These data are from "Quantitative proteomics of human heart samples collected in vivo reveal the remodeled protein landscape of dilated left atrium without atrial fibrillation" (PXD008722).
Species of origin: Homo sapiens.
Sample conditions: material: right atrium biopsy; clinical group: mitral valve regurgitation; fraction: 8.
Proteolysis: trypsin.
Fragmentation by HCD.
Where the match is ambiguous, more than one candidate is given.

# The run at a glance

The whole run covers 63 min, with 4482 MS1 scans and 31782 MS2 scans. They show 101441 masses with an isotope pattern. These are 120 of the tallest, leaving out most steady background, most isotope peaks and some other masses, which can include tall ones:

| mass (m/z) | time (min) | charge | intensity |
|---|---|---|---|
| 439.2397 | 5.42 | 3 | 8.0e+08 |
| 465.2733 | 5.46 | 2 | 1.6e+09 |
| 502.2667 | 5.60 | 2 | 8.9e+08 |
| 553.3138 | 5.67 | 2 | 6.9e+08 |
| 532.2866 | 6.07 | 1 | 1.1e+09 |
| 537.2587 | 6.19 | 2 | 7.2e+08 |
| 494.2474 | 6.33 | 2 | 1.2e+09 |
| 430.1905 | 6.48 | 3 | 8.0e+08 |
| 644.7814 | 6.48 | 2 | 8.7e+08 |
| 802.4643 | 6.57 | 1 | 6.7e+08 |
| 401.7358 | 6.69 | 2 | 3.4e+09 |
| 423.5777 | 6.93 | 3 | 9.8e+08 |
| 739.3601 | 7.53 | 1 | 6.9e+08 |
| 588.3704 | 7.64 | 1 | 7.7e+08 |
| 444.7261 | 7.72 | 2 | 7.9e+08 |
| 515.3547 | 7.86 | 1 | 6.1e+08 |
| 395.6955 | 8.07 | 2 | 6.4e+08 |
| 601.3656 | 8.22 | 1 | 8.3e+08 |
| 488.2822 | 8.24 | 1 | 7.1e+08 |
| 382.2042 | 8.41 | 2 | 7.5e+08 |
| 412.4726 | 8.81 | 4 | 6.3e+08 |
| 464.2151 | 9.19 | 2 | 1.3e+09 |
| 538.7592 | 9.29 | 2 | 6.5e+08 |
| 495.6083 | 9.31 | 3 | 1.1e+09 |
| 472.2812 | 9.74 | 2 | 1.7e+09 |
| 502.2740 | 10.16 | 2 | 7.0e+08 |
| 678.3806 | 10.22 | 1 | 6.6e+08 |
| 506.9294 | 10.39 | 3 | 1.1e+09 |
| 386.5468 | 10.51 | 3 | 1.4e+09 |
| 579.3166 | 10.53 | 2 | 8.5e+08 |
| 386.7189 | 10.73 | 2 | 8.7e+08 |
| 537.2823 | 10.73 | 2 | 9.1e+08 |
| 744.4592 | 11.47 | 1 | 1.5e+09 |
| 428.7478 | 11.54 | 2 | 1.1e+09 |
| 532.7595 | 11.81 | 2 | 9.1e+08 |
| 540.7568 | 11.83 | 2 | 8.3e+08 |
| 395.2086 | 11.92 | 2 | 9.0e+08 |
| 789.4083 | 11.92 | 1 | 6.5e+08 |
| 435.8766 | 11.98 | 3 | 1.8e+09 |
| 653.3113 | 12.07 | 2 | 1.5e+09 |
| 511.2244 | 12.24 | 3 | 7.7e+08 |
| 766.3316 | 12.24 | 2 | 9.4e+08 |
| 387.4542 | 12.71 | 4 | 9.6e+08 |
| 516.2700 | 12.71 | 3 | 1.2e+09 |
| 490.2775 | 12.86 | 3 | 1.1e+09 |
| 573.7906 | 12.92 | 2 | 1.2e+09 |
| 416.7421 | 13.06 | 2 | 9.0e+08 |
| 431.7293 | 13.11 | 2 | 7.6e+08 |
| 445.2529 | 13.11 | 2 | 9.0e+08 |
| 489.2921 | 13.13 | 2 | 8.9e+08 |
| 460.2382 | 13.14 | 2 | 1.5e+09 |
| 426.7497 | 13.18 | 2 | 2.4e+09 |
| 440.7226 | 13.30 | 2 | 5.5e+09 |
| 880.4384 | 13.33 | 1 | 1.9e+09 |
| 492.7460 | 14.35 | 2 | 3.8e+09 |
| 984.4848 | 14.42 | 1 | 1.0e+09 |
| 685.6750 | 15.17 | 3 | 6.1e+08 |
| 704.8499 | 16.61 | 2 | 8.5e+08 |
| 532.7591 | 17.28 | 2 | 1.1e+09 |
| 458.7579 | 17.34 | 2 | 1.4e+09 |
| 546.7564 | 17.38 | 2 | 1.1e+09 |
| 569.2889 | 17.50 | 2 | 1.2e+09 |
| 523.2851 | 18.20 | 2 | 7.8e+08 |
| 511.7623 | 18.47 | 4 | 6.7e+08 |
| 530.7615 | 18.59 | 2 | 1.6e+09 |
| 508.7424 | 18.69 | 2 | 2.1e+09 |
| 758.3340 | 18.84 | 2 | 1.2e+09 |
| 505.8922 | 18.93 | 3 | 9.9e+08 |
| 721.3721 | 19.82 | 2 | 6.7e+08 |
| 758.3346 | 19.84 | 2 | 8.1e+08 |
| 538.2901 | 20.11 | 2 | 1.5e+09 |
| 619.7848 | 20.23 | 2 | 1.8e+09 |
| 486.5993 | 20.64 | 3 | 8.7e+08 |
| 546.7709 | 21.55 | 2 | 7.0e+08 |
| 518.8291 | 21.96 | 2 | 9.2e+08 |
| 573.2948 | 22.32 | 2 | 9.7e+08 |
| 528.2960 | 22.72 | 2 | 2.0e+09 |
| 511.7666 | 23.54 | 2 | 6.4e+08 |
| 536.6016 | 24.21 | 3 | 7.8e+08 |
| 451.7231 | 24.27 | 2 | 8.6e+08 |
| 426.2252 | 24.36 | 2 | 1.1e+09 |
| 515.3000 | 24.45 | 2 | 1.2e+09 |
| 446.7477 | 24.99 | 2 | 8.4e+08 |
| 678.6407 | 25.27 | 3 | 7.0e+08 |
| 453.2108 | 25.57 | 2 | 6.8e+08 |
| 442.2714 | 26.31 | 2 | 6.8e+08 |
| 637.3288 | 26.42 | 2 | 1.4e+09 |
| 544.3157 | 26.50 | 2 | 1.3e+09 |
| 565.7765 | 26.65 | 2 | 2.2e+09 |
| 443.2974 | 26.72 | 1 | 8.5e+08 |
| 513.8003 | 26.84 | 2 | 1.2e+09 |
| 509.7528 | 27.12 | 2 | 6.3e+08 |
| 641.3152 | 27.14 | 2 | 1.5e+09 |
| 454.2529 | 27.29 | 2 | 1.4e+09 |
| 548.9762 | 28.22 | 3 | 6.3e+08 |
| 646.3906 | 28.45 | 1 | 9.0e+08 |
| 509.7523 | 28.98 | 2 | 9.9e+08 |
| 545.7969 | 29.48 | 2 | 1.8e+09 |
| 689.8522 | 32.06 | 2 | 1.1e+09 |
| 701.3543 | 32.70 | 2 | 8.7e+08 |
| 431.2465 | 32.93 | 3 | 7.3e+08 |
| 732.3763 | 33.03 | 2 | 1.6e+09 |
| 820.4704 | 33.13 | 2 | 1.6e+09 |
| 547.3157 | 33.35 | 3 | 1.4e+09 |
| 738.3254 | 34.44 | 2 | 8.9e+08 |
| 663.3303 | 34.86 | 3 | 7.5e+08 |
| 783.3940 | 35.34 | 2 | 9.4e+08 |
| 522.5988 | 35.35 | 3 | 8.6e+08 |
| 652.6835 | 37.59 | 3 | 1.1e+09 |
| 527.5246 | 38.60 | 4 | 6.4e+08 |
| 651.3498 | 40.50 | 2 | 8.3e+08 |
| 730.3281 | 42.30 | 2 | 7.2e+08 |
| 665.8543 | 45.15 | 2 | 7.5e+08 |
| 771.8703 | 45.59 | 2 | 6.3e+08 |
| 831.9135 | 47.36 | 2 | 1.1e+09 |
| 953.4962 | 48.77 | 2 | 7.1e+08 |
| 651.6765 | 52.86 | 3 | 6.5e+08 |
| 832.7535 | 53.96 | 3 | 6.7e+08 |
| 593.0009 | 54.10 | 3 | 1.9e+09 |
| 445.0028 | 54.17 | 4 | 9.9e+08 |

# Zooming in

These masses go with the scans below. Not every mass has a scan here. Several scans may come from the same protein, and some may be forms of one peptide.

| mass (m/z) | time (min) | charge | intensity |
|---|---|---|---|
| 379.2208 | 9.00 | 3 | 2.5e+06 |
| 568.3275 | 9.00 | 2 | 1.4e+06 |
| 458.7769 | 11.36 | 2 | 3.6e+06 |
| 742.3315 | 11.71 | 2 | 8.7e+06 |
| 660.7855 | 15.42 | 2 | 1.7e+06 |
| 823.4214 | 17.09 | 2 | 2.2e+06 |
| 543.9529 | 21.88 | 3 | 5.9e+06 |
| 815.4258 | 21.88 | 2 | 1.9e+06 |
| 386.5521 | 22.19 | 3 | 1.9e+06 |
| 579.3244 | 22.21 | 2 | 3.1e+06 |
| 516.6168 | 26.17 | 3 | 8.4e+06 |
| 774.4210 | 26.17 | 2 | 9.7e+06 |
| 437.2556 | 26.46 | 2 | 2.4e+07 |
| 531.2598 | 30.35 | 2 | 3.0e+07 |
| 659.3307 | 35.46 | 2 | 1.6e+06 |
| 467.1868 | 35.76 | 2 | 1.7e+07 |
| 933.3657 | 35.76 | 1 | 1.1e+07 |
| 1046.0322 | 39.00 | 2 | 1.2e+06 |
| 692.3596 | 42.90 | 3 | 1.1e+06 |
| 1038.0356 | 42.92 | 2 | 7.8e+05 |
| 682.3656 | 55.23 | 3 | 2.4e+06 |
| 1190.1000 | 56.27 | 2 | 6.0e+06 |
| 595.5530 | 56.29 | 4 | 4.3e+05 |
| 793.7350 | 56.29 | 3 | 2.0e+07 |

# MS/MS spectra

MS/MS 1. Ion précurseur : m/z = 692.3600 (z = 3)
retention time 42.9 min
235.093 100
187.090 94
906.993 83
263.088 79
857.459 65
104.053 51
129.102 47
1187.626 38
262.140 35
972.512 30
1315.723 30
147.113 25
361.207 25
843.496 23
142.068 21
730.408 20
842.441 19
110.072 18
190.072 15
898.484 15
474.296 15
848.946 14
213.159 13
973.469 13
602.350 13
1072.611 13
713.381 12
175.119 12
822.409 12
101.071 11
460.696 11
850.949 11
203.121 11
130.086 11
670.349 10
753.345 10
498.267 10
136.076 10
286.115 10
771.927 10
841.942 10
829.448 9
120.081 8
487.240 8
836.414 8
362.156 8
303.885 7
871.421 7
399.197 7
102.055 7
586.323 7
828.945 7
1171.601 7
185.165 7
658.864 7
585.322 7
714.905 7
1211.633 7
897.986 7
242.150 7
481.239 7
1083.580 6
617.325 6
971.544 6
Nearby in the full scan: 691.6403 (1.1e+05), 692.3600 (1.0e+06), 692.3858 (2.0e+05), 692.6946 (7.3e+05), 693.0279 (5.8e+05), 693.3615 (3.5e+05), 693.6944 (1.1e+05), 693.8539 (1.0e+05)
Fragment annotation: y1 +K = 147.113, y2 +D = 262.140, y3 +V = 361.207, y4 +I = 474.296, y5 +Q = 602.350, y6 +Q = 730.408, y7 +L = 843.496, y8 +Q = 971.544, y10 +DT = 1187.626, y11 +K = 1315.723, y12²⁺ +L = 714.905, y13²⁺ +N = 771.927, y14²⁺ +N = 828.945, y15²⁺ +G = 857.459, y16²⁺ +V = 906.993, y17²⁺ +M = 972.512, b2 +MM = 263.088, b3 +V = 362.156, y1-H2O = 129.102, y1-NH3 = 130.086, y5-NH3 = 585.322, y6-NH3 = 713.381, y15-NH3²⁺ = 848.946, y16-H2O²⁺ = 897.986, y16-NH3²⁺ = 898.484, b8-NH3 = 871.421, a2 = 235.093, int IV-CO = 185.165, int IV = 213.159, int QL = 242.150, int GNN = 286.115, int GNNL = 399.197, int QLQQ = 498.267, imm. Q = 101.071, imm. M = 104.053, y14²⁺ 13C = 829.448
Candidates, best first:
1. MMVGNNLKDTQLQQIVDK, probability 99%
From: Calcineurin subunit B type 1 (PPP3R1, P63098)

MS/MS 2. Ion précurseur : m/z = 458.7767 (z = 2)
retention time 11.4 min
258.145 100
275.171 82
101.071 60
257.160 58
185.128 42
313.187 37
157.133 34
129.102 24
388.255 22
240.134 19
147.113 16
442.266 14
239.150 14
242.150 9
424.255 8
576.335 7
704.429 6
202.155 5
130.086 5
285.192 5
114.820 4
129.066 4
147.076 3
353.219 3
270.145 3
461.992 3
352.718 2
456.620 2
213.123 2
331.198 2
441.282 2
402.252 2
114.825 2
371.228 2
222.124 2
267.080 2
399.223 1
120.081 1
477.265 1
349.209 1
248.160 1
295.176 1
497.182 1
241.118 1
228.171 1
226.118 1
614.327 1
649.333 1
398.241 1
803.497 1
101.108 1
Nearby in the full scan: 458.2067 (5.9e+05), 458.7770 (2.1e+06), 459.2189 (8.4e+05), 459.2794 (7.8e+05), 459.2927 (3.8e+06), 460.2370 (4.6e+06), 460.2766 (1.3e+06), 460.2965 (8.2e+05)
Fragment annotation: y1 +K = 147.113, y2 +T = 248.160, y3 +T = 349.209, y4 +Q = 477.265, y5 +V = 576.335, y6 +K = 704.429, y6²⁺ = 352.718, y7 +V = 803.497, y7²⁺ = 402.252, b2 +[+42.0106]-AV = 213.123, y1-H2O = 129.102, y1-NH3 = 130.086, y3-H2O = 331.198, a2 = 185.128, imm. Q = 101.071, imm. K = 101.108
Candidates, best first:
1. [+42.0106]-AVKVQTTK, probability 90%
From: Electrogenic aspartate/glutamate antiporter SLC25A12, mitochondrial (SLC25A12, O75746)

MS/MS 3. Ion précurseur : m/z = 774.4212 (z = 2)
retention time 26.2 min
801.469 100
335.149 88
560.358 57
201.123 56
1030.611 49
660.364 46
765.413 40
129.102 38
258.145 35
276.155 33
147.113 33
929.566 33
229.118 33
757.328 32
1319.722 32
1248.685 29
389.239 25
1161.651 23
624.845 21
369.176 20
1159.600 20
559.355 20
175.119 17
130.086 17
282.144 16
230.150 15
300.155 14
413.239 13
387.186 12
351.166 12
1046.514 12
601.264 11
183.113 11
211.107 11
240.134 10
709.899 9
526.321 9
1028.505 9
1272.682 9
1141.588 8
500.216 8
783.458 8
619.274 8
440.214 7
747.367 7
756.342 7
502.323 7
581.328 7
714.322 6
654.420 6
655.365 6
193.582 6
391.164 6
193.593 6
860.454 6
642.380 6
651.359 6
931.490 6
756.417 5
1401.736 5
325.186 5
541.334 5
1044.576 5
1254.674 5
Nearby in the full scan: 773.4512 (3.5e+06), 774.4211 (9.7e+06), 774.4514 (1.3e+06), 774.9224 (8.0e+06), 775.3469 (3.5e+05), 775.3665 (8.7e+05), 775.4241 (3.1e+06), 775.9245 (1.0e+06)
Fragment annotation: y1 +K = 147.113, y2 +E = 276.155, y3 +I = 389.239, y4 +I = 502.323, y7 +PTT = 801.469, y8 +K = 929.566, y9 +T = 1030.611, y10 +M = 1161.651, y10²⁺ = 581.328, y11 +S = 1248.685, y11²⁺ = 624.845, y12 +A = 1319.722, y12²⁺ = 660.364, y13²⁺ +V = 709.899, b2 +Q[+0.9840]V = 229.118, b3 +A = 300.155, b4 +S = 387.186, b6 +MT = 619.274, b7 +K = 747.367, b10 +PTT = 1046.514, b11 +I = 1159.600, b12 +I = 1272.682, b13 +E = 1401.736, y1-H2O = 129.102, y1-NH3 = 130.086, y2-H2O = 258.145, y7-H2O = 783.458, y12-H2O²⁺ = 651.359, b2-H2O = 211.107, b3-H2O = 282.144, b4-H2O = 369.176, b5-H2O = 500.216, b6-H2O = 601.264, b10-H2O = 1028.505, b11-H2O = 1141.588, b12-H2O = 1254.674, a2 = 201.123, precursor-H2O²⁺ = 765.413, int TK = 230.150, int ASMT = 391.164, int PTTI = 413.239, int PTTII = 526.321, int PTTIIE = 655.365
Candidates, best first:
1. Q[+0.9840]VASMTKPTTIIEK, probability 99%
From: Fatty acid-binding protein, heart (FABP3, P05413)

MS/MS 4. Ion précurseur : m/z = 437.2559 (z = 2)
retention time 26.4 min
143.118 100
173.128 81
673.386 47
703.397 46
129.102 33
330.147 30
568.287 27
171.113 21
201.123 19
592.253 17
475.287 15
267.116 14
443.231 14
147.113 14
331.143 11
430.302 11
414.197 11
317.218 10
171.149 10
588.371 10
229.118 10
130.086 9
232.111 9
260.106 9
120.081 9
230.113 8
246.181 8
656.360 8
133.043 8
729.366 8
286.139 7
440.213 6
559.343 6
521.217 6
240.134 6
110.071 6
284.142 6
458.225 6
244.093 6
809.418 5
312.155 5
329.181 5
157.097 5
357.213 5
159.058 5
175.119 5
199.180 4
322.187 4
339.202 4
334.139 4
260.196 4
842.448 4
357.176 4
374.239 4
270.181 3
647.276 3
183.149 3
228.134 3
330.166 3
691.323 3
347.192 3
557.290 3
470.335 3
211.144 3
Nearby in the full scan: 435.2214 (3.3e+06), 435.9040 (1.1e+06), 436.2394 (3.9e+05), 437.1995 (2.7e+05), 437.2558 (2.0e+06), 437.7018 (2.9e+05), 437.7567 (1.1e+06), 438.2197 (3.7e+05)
Fragment annotation: y1 +K = 147.113, y2 +I = 260.196, y3 +G = 317.218, y4 +L = 430.302, y5 +E = 559.343, y6 +N = 673.386, b2 +SL = 201.123, b5 +NEL = 557.290, y1-H2O = 129.102, y1-NH3 = 130.086, y6-NH3 = 656.360, a2 = 173.128, int LNE = 357.176, int NELG = 414.197
Candidates, best first:
1. SLNELGIK, probability 98%
From: Protein cordon-bleu (COBL, O75128)

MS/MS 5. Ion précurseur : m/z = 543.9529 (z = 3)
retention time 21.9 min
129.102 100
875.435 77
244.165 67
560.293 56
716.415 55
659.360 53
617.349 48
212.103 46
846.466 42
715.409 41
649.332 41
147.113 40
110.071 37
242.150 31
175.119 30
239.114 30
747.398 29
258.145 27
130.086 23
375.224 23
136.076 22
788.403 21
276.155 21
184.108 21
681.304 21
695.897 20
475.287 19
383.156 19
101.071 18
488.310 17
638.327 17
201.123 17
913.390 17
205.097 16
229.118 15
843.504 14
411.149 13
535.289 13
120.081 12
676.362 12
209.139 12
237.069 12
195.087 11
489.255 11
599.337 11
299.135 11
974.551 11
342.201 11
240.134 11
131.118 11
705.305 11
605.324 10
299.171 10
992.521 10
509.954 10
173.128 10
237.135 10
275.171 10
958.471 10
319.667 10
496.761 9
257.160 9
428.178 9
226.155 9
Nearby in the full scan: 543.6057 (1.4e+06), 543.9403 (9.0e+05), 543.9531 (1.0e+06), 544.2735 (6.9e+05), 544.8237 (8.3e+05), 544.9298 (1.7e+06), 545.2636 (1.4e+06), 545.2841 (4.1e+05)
Fragment annotation: y1 +K = 147.113, b2 +HV = 237.135, b6 = 638.327, b6²⁺ = 319.667, b10 = 992.521, b10²⁺ = 496.761, y1-H2O = 129.102, y1-NH3 = 130.086, b9-H2O = 875.435, a2 = 209.139, imm. H = 110.071, imm. F = 120.081
Candidates, best first:
1. HVGKTDPGTVFVMNK, probability 90%
From: Large ribosomal subunit protein mL39 (MRPL39, Q9NYK5)

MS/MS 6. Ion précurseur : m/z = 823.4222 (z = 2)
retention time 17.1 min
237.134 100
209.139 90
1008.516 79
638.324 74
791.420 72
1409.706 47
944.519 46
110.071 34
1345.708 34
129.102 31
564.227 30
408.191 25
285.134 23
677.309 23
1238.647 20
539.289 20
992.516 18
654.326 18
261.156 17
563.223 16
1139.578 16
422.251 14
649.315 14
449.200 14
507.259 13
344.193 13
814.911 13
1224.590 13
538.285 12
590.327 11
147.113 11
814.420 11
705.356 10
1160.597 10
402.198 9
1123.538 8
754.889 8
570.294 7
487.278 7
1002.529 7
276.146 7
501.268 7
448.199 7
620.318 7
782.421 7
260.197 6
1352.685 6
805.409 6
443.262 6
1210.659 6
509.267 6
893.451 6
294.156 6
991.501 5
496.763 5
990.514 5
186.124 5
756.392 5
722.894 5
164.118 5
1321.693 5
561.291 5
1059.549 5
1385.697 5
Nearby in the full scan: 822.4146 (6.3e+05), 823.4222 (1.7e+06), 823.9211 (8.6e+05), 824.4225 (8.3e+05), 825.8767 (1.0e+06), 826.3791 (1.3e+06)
Against scan 5, this peptide measures about 15.99 Da heavier. The peaks in common include that scan's b2, b6, b10, b10²⁺ and y1.
Fragment annotation: y1 +K = 147.113, y2 +N = 261.156, y3 +M[+15.9949] = 408.191, y4 +V = 507.259, y5 +F = 654.326, y9 = 1008.516, y10 +D = 1123.538, y11 +T = 1224.590, y12 +K = 1352.685, y13 +G = 1409.706, y13²⁺ = 705.356, y14²⁺ +V = 754.889, b2 +HV = 237.134, b3 +G = 294.156, b4 +K = 422.251, b6 +TD = 638.324, b9 +PGT = 893.451, b10 +V = 992.516, b10²⁺ = 496.763, b11 +F = 1139.578, b11²⁺ = 570.294, b12 +V = 1238.647, b13 +M[+15.9949] = 1385.697, y1-H2O = 129.102, y3-CH4SO = 344.193, y4-CH4SO = 443.262, y5-CH4SO = 590.327, y9-CH4SO = 944.519, y9-H2O = 990.514, y10-CH4SO = 1059.549, y11-CH4SO = 1160.597, y13-CH4SO = 1345.708, y14-CH4SO²⁺ = 722.894, b3-H2O = 276.146, b6-H2O = 620.318, b11-H2O²⁺ = 561.291, b13-CH4SO = 1321.693, a2 = 209.139, a12 = 1210.659, precursor-CH4SO²⁺ = 791.420, precursor-H2O²⁺ = 814.420, precursor-NH3²⁺ = 814.911, int GK = 186.124, int GKTD = 402.198, imm. H = 110.071
Candidates, best first:
1. HVGKTDPGTVFVM[+15.9949]NK, probability 99%
From: Large ribosomal subunit protein mL39 (MRPL39, Q9NYK5)

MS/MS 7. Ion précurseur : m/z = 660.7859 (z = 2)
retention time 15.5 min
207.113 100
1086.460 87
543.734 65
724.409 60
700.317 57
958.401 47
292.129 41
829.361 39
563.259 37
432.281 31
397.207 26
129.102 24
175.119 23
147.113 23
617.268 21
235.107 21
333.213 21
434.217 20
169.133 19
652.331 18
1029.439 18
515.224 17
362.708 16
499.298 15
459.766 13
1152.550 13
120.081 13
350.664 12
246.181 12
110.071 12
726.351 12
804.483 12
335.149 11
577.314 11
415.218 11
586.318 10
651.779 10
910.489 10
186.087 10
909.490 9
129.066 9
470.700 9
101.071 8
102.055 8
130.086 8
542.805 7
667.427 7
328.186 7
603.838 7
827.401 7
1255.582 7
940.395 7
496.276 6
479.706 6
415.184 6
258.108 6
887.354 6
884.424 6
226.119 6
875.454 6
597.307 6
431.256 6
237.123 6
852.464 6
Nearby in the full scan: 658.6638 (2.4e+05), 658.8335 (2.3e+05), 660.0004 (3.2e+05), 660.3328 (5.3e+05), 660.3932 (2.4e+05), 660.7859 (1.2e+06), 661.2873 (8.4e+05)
Fragment annotation: y1 +R = 175.119, y2 +C[+57.0215] = 335.149, y3 +V = 434.217, y4 +E = 563.259, y5 +H = 700.317, y5²⁺ = 350.664, y6 +E = 829.361, y6²⁺ = 415.184, y7 +E = 958.401, y7²⁺ = 479.706, y8 +A = 1029.439, y8²⁺ = 515.224, y9 +G = 1086.460, y9²⁺ = 543.734, y10²⁺ +F = 617.268, b2 +SF = 235.107, b3 +G = 292.129, b8 = 887.354, y7-H2O = 940.395, y7-H2O²⁺ = 470.700, a2 = 207.113, precursor-H2O²⁺ = 651.779, int GA-CO = 101.071, int GA = 129.066, int GAE = 258.108, imm. E = 102.055, imm. H = 110.071, imm. F = 120.081
Candidates, best first:
1. SFGAEEHEVC[+57.0215]R, probability 99%
From: Antigen peptide transporter 2 (TAP2, Q03519)

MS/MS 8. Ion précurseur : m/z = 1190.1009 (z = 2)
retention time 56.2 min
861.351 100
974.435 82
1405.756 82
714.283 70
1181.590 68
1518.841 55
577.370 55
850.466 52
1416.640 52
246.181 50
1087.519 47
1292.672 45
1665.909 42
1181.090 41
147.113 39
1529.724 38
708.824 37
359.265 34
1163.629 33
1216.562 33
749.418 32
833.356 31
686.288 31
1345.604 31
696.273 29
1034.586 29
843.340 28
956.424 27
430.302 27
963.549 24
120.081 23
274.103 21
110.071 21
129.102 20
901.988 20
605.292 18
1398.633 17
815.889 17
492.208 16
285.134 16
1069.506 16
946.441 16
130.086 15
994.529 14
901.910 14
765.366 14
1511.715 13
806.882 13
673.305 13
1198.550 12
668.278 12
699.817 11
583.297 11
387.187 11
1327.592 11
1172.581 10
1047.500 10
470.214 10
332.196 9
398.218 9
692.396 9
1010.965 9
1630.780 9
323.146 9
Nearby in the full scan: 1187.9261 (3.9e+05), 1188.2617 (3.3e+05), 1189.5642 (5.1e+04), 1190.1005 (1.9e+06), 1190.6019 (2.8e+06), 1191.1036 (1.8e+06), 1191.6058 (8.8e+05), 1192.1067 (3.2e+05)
Fragment annotation: y1 +K = 147.113, y2 +V = 246.181, y3 +L = 359.265, y4 +A = 430.302, y5 +F = 577.370, y6 +D = 692.396, y7 +G = 749.418, y8 +T = 850.466, y9 +I = 963.549, y10 +A = 1034.586, y11 +E = 1163.629, y12 +E = 1292.672, y13 +L = 1405.756, y14 +I = 1518.841, y15 +F = 1665.909, y16²⁺ +H = 901.988, y18²⁺ +GQ = 994.529, b6 = 714.283, b7 +F = 861.351, b8 +I = 974.435, b9 +L = 1087.519, b10 +E = 1216.562, b11 +E = 1345.604, b11²⁺ = 673.305, b12 +A = 1416.640, b12²⁺ = 708.824, b13 +I = 1529.724, b13²⁺ = 765.366, b14 +T = 1630.780, b14²⁺ = 815.889, b16²⁺ +GD = 901.910, b18²⁺ +FA = 1010.965, y1-H2O = 129.102, y1-NH3 = 130.086, b6-H2O = 696.273, b7-H2O = 843.340, b8-H2O = 956.424, b9-H2O = 1069.506, b10-H2O = 1198.550, b11-H2O = 1327.592, b12-H2O = 1398.633, b12-H2O²⁺ = 699.817, b13-H2O = 1511.715, b14-H2O²⁺ = 806.882, a6 = 686.288, a7 = 833.356, a8 = 946.441, precursor-H2O²⁺ = 1181.090, precursor-NH3²⁺ = 1181.590, int TGD = 274.103, int HF = 285.134, int GQH = 323.146, int FAL = 332.196, int ITGD = 387.187, int HFI = 398.218, int GQHF = 470.214, imm. H = 110.071, imm. F = 120.081
Candidates, best first:
1. EFN[+0.9840]GQHFILEEAITGDFALVK, probability 98%
From: Succinyl-CoA:3-ketoacid coenzyme A transferase 1, mitochondrial (OXCT1, P55809)

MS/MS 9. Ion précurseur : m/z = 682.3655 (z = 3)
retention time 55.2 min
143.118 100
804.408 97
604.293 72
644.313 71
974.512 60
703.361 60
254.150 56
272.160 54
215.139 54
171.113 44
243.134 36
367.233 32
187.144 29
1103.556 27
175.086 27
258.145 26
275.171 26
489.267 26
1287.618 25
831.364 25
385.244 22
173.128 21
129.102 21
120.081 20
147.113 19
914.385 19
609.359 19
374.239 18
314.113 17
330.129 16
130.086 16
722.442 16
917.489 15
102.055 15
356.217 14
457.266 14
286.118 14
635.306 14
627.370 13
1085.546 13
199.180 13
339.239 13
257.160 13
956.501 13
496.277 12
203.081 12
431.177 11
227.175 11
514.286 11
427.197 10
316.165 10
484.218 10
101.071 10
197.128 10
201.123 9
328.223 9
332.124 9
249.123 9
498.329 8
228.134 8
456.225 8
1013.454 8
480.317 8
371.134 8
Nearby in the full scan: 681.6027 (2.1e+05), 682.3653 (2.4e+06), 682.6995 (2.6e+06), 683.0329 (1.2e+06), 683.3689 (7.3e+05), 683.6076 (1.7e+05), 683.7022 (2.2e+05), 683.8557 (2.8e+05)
Fragment annotation: y1 +K = 147.113, y2 +Q = 275.171, y3 +V = 374.239, y4 +D = 489.267, y5 +D = 604.293, y6 +V = 703.361, y7 +T = 804.408, y8 +L = 917.489, y9 +G = 974.512, y10 +E = 1103.556, b2 +GL = 171.113, b3 +T = 272.160, b4 +L = 385.244, b5 +I = 498.329, b6 +E = 627.370, y1-H2O = 129.102, y1-NH3 = 130.086, y2-H2O = 257.160, y2-NH3 = 258.145, y9-H2O = 956.501, y10-H2O = 1085.546, y11-H2O = 1287.618, y11-H2O²⁺ = 644.313, b3-H2O = 254.150, b4-H2O = 367.233, b5-H2O = 480.317, b6-H2O = 609.359, b7-H2O = 722.442, a2 = 143.118, int TV-CO = 173.128, int LT-CO = 187.144, int LT-H2O = 197.128, int LI-CO = 199.180, int TV = 201.123, int LT = 215.139, int LI = 227.175, int VQ = 228.134, int IE = 243.134, int W[+15.9949]E-H2O = 314.113, int LW[+15.9949] = 316.165, int LTL = 328.223, int VDD = 330.129, int W[+15.9949]E = 332.124, int LIE = 356.217, int TVDD = 431.177, int TLIE = 457.266, imm. Q = 101.071, imm. E = 102.055
Candidates, best first:
1. GLTLIELW[+15.9949]EGLTVDDVQK, probability 75%
2. something unlisted, probability 25%
From: Succinyl-CoA:3-ketoacid coenzyme A transferase 1, mitochondrial (OXCT1, P55809), if the peptide is right

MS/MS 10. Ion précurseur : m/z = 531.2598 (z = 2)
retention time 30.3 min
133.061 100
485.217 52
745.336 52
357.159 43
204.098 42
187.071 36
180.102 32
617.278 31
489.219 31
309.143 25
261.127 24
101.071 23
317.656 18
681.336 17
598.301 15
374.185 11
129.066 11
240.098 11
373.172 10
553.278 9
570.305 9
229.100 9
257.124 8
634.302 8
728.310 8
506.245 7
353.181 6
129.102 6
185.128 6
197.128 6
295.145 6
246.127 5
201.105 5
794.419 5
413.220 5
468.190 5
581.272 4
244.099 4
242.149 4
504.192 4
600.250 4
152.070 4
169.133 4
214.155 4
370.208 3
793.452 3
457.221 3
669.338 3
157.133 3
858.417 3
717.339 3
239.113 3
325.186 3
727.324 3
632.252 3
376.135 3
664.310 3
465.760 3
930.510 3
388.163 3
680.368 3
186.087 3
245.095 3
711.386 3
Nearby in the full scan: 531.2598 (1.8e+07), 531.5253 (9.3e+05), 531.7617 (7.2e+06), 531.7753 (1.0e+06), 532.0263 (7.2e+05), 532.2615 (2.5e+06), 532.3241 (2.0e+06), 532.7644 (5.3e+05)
Fragment annotation: y1 +N = 133.061, y2 +A = 204.098, b2 +LM[+15.9949] = 261.127, b4 +PM = 489.219, b5 +Q = 617.278, b6 +Q = 745.336, b7 +I = 858.417, y2-H2O = 186.087, y2-NH3 = 187.071, b2-CH4SO = 197.128, b5-CH4SO = 553.278, b5-NH3 = 600.250, b6-CH4SO = 681.336, b6-H2O = 727.324, b6-NH3 = 728.310, b7-CH4SO = 794.419, a6 = 717.339, int IA-CO = 157.133, int IA = 185.128, int PM-CO = 201.105, int QI-CO = 214.155, int PM = 229.100, int QI = 242.149, int M[+15.9949]P = 245.095, int QQ = 257.124, int PMQ = 357.159, int QQI = 370.208, int M[+15.9949]PM = 376.135, int MQQ = 388.163, int PMQQ = 485.217, int M[+15.9949]PMQ = 504.192, int PMQQI = 598.301, int PMQQIA = 669.338, imm. Q = 101.071
Candidates, best first:
1. LM[+15.9949]PMQQIAN, probability 98%
From: Succinyl-CoA:3-ketoacid coenzyme A transferase 1, mitochondrial (OXCT1, P55809)

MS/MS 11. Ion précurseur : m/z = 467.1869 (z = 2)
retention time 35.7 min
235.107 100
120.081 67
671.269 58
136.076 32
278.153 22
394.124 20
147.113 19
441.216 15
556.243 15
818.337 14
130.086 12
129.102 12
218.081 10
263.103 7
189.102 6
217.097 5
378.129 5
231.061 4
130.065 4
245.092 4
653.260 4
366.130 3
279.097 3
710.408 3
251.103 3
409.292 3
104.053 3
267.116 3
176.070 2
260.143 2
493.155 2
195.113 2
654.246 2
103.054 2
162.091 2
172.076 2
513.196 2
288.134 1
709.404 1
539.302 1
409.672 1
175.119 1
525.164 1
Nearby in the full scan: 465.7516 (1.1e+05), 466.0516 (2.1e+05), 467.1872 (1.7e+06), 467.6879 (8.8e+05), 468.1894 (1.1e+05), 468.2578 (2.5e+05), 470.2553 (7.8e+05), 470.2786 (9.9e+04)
Fragment annotation: y1 +K = 147.113, y2 +M = 278.153, y3 +Y = 441.216, y4 +D = 556.243, y5 +D = 671.269, y6 +F = 818.337, y6²⁺ = 409.672, b2 +N[+0.9840]F = 263.103, b3 +D = 378.129, b4 +D = 493.155, y1-H2O = 129.102, y1-NH3 = 130.086, y2-H2O = 260.143, y5-H2O = 653.260, y5-NH3 = 654.246, b2-H2O = 245.092, a2 = 235.107, int DD = 231.061, int DY-CO = 251.103, int DY = 279.097, int DDY = 394.124, int DDYM = 525.164, imm. M = 104.053, imm. F = 120.081, imm. Y = 136.076
Candidates, best first:
1. N[+0.9840]FDDYMK, probability 99%
From: Fatty acid-binding protein, heart (FABP3, P05413) (or a close relative)

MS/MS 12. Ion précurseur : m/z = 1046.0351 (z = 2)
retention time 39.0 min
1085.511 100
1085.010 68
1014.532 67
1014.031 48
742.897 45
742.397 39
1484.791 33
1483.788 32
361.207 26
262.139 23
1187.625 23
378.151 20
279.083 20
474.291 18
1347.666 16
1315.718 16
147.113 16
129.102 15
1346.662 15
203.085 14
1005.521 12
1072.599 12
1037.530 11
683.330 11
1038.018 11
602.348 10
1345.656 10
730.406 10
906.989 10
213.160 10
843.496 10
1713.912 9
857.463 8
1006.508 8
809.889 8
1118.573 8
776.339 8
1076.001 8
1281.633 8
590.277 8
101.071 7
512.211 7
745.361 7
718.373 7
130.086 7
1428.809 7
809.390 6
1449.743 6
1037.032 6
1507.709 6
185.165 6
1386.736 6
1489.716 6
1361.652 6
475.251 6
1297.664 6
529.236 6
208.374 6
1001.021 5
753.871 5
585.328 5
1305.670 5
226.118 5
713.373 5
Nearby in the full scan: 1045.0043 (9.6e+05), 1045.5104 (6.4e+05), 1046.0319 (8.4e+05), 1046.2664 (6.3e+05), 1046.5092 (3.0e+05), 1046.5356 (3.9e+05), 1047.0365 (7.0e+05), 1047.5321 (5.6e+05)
Against scan 1, this peptide measures about 16.00 Da heavier. Shared peaks include scan 1's y4, y5, y6, y7, y10, y11, y15²⁺ and y16²⁺. Shifted by that mass: that scan's b2 to 279.083, b3 to 378.151.
Fragment annotation: y1 +K = 147.113, y2 +D = 262.139, y3 +V = 361.207, y4 +I = 474.291, y5 +Q = 602.348, y6 +Q = 730.406, y7 +L = 843.496, y9 +TQ = 1072.599, y10 +D = 1187.625, y11 +K = 1315.718, y12 +L = 1428.809, y15 +GNN = 1713.912, y15²⁺ = 857.463, y16²⁺ +V = 906.989, b2 +M[+15.9949]M = 279.083, b3 +V = 378.151, b7 = 776.339, b12 = 1361.652, b13 +Q = 1489.716, b13²⁺ = 745.361, b14²⁺ +Q = 809.390, y1-H2O = 129.102, y1-NH3 = 130.086, y5-NH3 = 585.328, b12-CH4SO = 1297.664, precursor-CH4SO²⁺ = 1014.031, precursor-H2O²⁺ = 1037.032, imm. Q = 101.071, b14²⁺ 13C = 809.889, precursor-CH4SO²⁺ 13C = 1014.532, precursor-H2O²⁺ 13C = 1037.530
Candidates, best first:
1. M[+15.9949]MVGNNLKDTQLQQIVDK, probability 70%
2. MM[+15.9949]VGNNLKDTQLQQIVDK, probability 25%
The doubt is over which residue is modified.
From: Calcineurin subunit B type 1 (PPP3R1, P63098)

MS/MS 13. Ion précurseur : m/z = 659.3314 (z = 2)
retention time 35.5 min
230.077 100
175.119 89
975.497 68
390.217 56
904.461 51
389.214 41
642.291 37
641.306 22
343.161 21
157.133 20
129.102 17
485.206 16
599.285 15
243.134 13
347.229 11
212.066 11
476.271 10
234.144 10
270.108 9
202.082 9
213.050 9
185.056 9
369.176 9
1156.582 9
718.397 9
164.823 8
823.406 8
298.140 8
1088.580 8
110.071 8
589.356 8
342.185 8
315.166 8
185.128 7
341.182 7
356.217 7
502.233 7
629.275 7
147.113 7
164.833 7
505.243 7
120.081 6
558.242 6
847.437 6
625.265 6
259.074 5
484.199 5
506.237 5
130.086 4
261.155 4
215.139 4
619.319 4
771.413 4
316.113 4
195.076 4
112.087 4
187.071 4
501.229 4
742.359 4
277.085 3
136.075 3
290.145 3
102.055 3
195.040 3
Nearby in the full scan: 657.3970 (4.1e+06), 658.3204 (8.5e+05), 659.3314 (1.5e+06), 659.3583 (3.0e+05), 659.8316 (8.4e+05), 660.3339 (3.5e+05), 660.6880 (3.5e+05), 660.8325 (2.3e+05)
Fragment annotation: y1 +K = 147.113, y2 +S = 234.144, y3 +L = 347.229, y4 +E = 476.271, y5 +L = 589.356, y6 +E = 718.397, y7 +E = 847.437, y8 +G = 904.461, y9 +A = 975.497, y10 +I = 1088.580, b2 +DN = 230.077, b3 +I = 343.161, y1-H2O = 129.102, y1-NH3 = 130.086, b2-H2O = 212.066, b2-NH3 = 213.050, a2 = 202.082, a3 = 315.166, int GEE = 316.113, int LEL = 356.217, imm. E = 102.055
Candidates, best first:
1. DNIAGEELELSK, probability 99%
From: Protein cordon-bleu (COBL, O75128)

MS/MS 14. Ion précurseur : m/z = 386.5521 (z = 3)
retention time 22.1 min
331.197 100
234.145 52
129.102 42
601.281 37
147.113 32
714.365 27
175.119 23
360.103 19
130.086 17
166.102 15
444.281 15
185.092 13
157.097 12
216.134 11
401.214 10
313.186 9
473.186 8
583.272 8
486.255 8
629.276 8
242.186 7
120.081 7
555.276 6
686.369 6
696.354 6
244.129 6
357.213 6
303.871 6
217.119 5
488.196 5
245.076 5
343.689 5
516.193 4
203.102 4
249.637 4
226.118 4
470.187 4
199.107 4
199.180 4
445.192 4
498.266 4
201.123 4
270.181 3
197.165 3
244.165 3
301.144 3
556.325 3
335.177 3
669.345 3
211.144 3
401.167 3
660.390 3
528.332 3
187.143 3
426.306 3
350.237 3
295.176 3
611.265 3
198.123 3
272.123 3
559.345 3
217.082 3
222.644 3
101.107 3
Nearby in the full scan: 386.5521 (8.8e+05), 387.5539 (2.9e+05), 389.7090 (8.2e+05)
Fragment annotation: y1 +K = 147.113, y2 +S = 234.145, y3 +P = 331.197, y3²⁺ = 166.102, y4 +L = 444.281, y4²⁺ = 222.644, b2 +LK = 242.186, b3 +D = 357.213, b4 +E = 486.255, b5 +D = 601.281, b5²⁺ = 301.144, b6 +L = 714.365, y1-H2O = 129.102, y1-NH3 = 130.086, y2-H2O = 216.134, y2-NH3 = 217.119, y3-H2O = 313.186, y3-H2O²⁺ = 157.097, y5-H2O²⁺ = 270.181, b5-H2O = 583.272, b6-H2O = 696.354, a6 = 686.369, int PS = 185.092, int LP = 211.144, int DE-CO = 217.082, int KD = 244.129, int DE = 245.076, int DED = 360.103, int DEDL = 473.186, int KDED = 488.196, imm. K = 101.107
Candidates, best first:
1. LKDEDLLPSK, probability 99%
From: Leucine carboxyl methyltransferase 1 (LCMT1, Q9UIC8)

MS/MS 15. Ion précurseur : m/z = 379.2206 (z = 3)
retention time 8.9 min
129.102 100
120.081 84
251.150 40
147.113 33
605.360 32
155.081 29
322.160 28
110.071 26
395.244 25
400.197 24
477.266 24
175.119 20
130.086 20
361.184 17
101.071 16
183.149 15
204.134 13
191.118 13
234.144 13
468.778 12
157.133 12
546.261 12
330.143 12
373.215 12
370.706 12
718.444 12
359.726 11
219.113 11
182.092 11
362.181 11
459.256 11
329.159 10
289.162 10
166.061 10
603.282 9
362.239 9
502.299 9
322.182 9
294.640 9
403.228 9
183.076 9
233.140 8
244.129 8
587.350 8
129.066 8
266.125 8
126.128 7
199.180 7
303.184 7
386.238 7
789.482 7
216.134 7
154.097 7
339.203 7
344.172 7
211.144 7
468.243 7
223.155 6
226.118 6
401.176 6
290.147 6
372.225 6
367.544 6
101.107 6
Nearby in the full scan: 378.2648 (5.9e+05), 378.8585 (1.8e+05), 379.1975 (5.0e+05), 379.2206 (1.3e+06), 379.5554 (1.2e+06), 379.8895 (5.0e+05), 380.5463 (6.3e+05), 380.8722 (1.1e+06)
Fragment annotation: y1 +K = 147.113, y2 +S = 234.144, y3 +K = 362.239, y4 +D = 477.266, y5 +K = 605.360, y5²⁺ = 303.184, y6 +L = 718.444, y6²⁺ = 359.726, y7 +A = 789.482, y7²⁺ = 395.244, y8²⁺ +F = 468.778, y1-H2O = 129.102, y1-NH3 = 130.086, y2-H2O = 216.134, y4-H2O = 459.256, y5-H2O = 587.350, y7-H2O²⁺ = 386.238, b2-H2O = 182.092, b2-NH3 = 183.076, b3-H2O = 329.159, b3-NH3 = 330.143, b4-H2O = 400.197, a1 = 101.071, precursor-H2O³⁺ = 373.215, int AF-CO = 191.118, int AF = 219.113, int KD = 244.129, int AFA = 290.147, int KDK = 372.225, imm. K = 101.107, imm. F = 120.081
Candidates, best first:
1. QAFALKDKSK, probability 99%
From: Electrogenic aspartate/glutamate antiporter SLC25A12, mitochondrial (SLC25A12, O75746)
Apparently also in the isolation window: LPQEGGR (2+, m/z 378.70): y1 = 175.119, b2 = 211.144, y3 = 289.162, b3 = 339.203, b4 = 468.243, y5 = 546.261

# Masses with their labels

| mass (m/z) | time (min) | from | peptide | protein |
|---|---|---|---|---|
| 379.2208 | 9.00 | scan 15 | QAFALKDKSK | SLC25A12 |
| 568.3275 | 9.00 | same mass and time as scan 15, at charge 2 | QAFALKDKSK | SLC25A12 |
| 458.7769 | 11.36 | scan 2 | [+42.0106]-AVKVQTTK | SLC25A12 |
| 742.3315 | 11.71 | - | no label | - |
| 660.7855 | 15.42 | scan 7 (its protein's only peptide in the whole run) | SFGAEEHEVC[+57.0215]R | TAP2 (rests on one peptide) |
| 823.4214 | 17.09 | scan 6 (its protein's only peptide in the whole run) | HVGKTDPGTVFVM[+15.9949]NK | MRPL39 (rests on one peptide) |
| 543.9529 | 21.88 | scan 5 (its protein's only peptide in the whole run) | HVGKTDPGTVFVMNK | MRPL39 (rests on one peptide) |
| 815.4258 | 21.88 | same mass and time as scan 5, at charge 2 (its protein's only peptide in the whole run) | HVGKTDPGTVFVMNK | MRPL39 (rests on one peptide) |
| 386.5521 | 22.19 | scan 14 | LKDEDLLPSK | LCMT1 |
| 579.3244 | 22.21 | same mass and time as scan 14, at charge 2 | LKDEDLLPSK | LCMT1 |
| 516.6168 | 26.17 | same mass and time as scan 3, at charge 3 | Q[+0.9840]VASMTKPTTIIEK | FABP3 |
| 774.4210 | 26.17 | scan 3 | Q[+0.9840]VASMTKPTTIIEK | FABP3 |
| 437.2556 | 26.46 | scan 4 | SLNELGIK | COBL |
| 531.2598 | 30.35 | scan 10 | LM[+15.9949]PMQQIAN | OXCT1 |
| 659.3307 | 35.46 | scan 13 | DNIAGEELELSK | COBL |
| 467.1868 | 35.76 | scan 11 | N[+0.9840]FDDYMK | FABP3 (or a close relative) |
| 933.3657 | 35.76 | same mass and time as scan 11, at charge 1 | N[+0.9840]FDDYMK | FABP3 (or a close relative) |
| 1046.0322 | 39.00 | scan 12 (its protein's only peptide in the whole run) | M[+15.9949]MVGNNLKDTQLQQIVDK (site uncertain) | PPP3R1 (rests on one peptide) |
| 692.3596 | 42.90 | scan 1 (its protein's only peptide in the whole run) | MMVGNNLKDTQLQQIVDK | PPP3R1 (rests on one peptide) |
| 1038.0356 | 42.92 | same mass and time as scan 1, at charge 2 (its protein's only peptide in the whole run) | MMVGNNLKDTQLQQIVDK | PPP3R1 (rests on one peptide) |
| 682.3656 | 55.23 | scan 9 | GLTLIELW[+15.9949]EGLTVDDVQK (uncertain) | OXCT1, if the peptide is right |
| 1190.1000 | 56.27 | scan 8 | EFN[+0.9840]GQHFILEEAITGDFALVK | OXCT1 |
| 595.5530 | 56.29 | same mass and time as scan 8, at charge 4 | EFN[+0.9840]GQHFILEEAITGDFALVK | OXCT1 |
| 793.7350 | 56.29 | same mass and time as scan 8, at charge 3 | EFN[+0.9840]GQHFILEEAITGDFALVK | OXCT1 |

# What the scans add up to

- Scans 2 and 15: 2 peptides of Electrogenic aspartate/glutamate antiporter SLC25A12, mitochondrial (SLC25A12, O75746). These scans cover residues 2-9 and 164-173 of its 678 residues.
- Scans 3 and 11: 2 peptides of Fatty acid-binding protein, heart (FABP3, P05413). These scans cover residues 16-22 and 32-45 of its 133 residues. 1 of the peptides could also come from a close relative.
- Scans 4 and 13: 2 peptides of Protein cordon-bleu (COBL, O75128). These scans cover residues 200-219 of its 1261 residues.
- Scans 8 and 10: 2 peptides of Succinyl-CoA:3-ketoacid coenzyme A transferase 1, mitochondrial (OXCT1, P55809). These scans cover residues 191-211 and 512-520 of its 520 residues. Scan 9 may belong here too.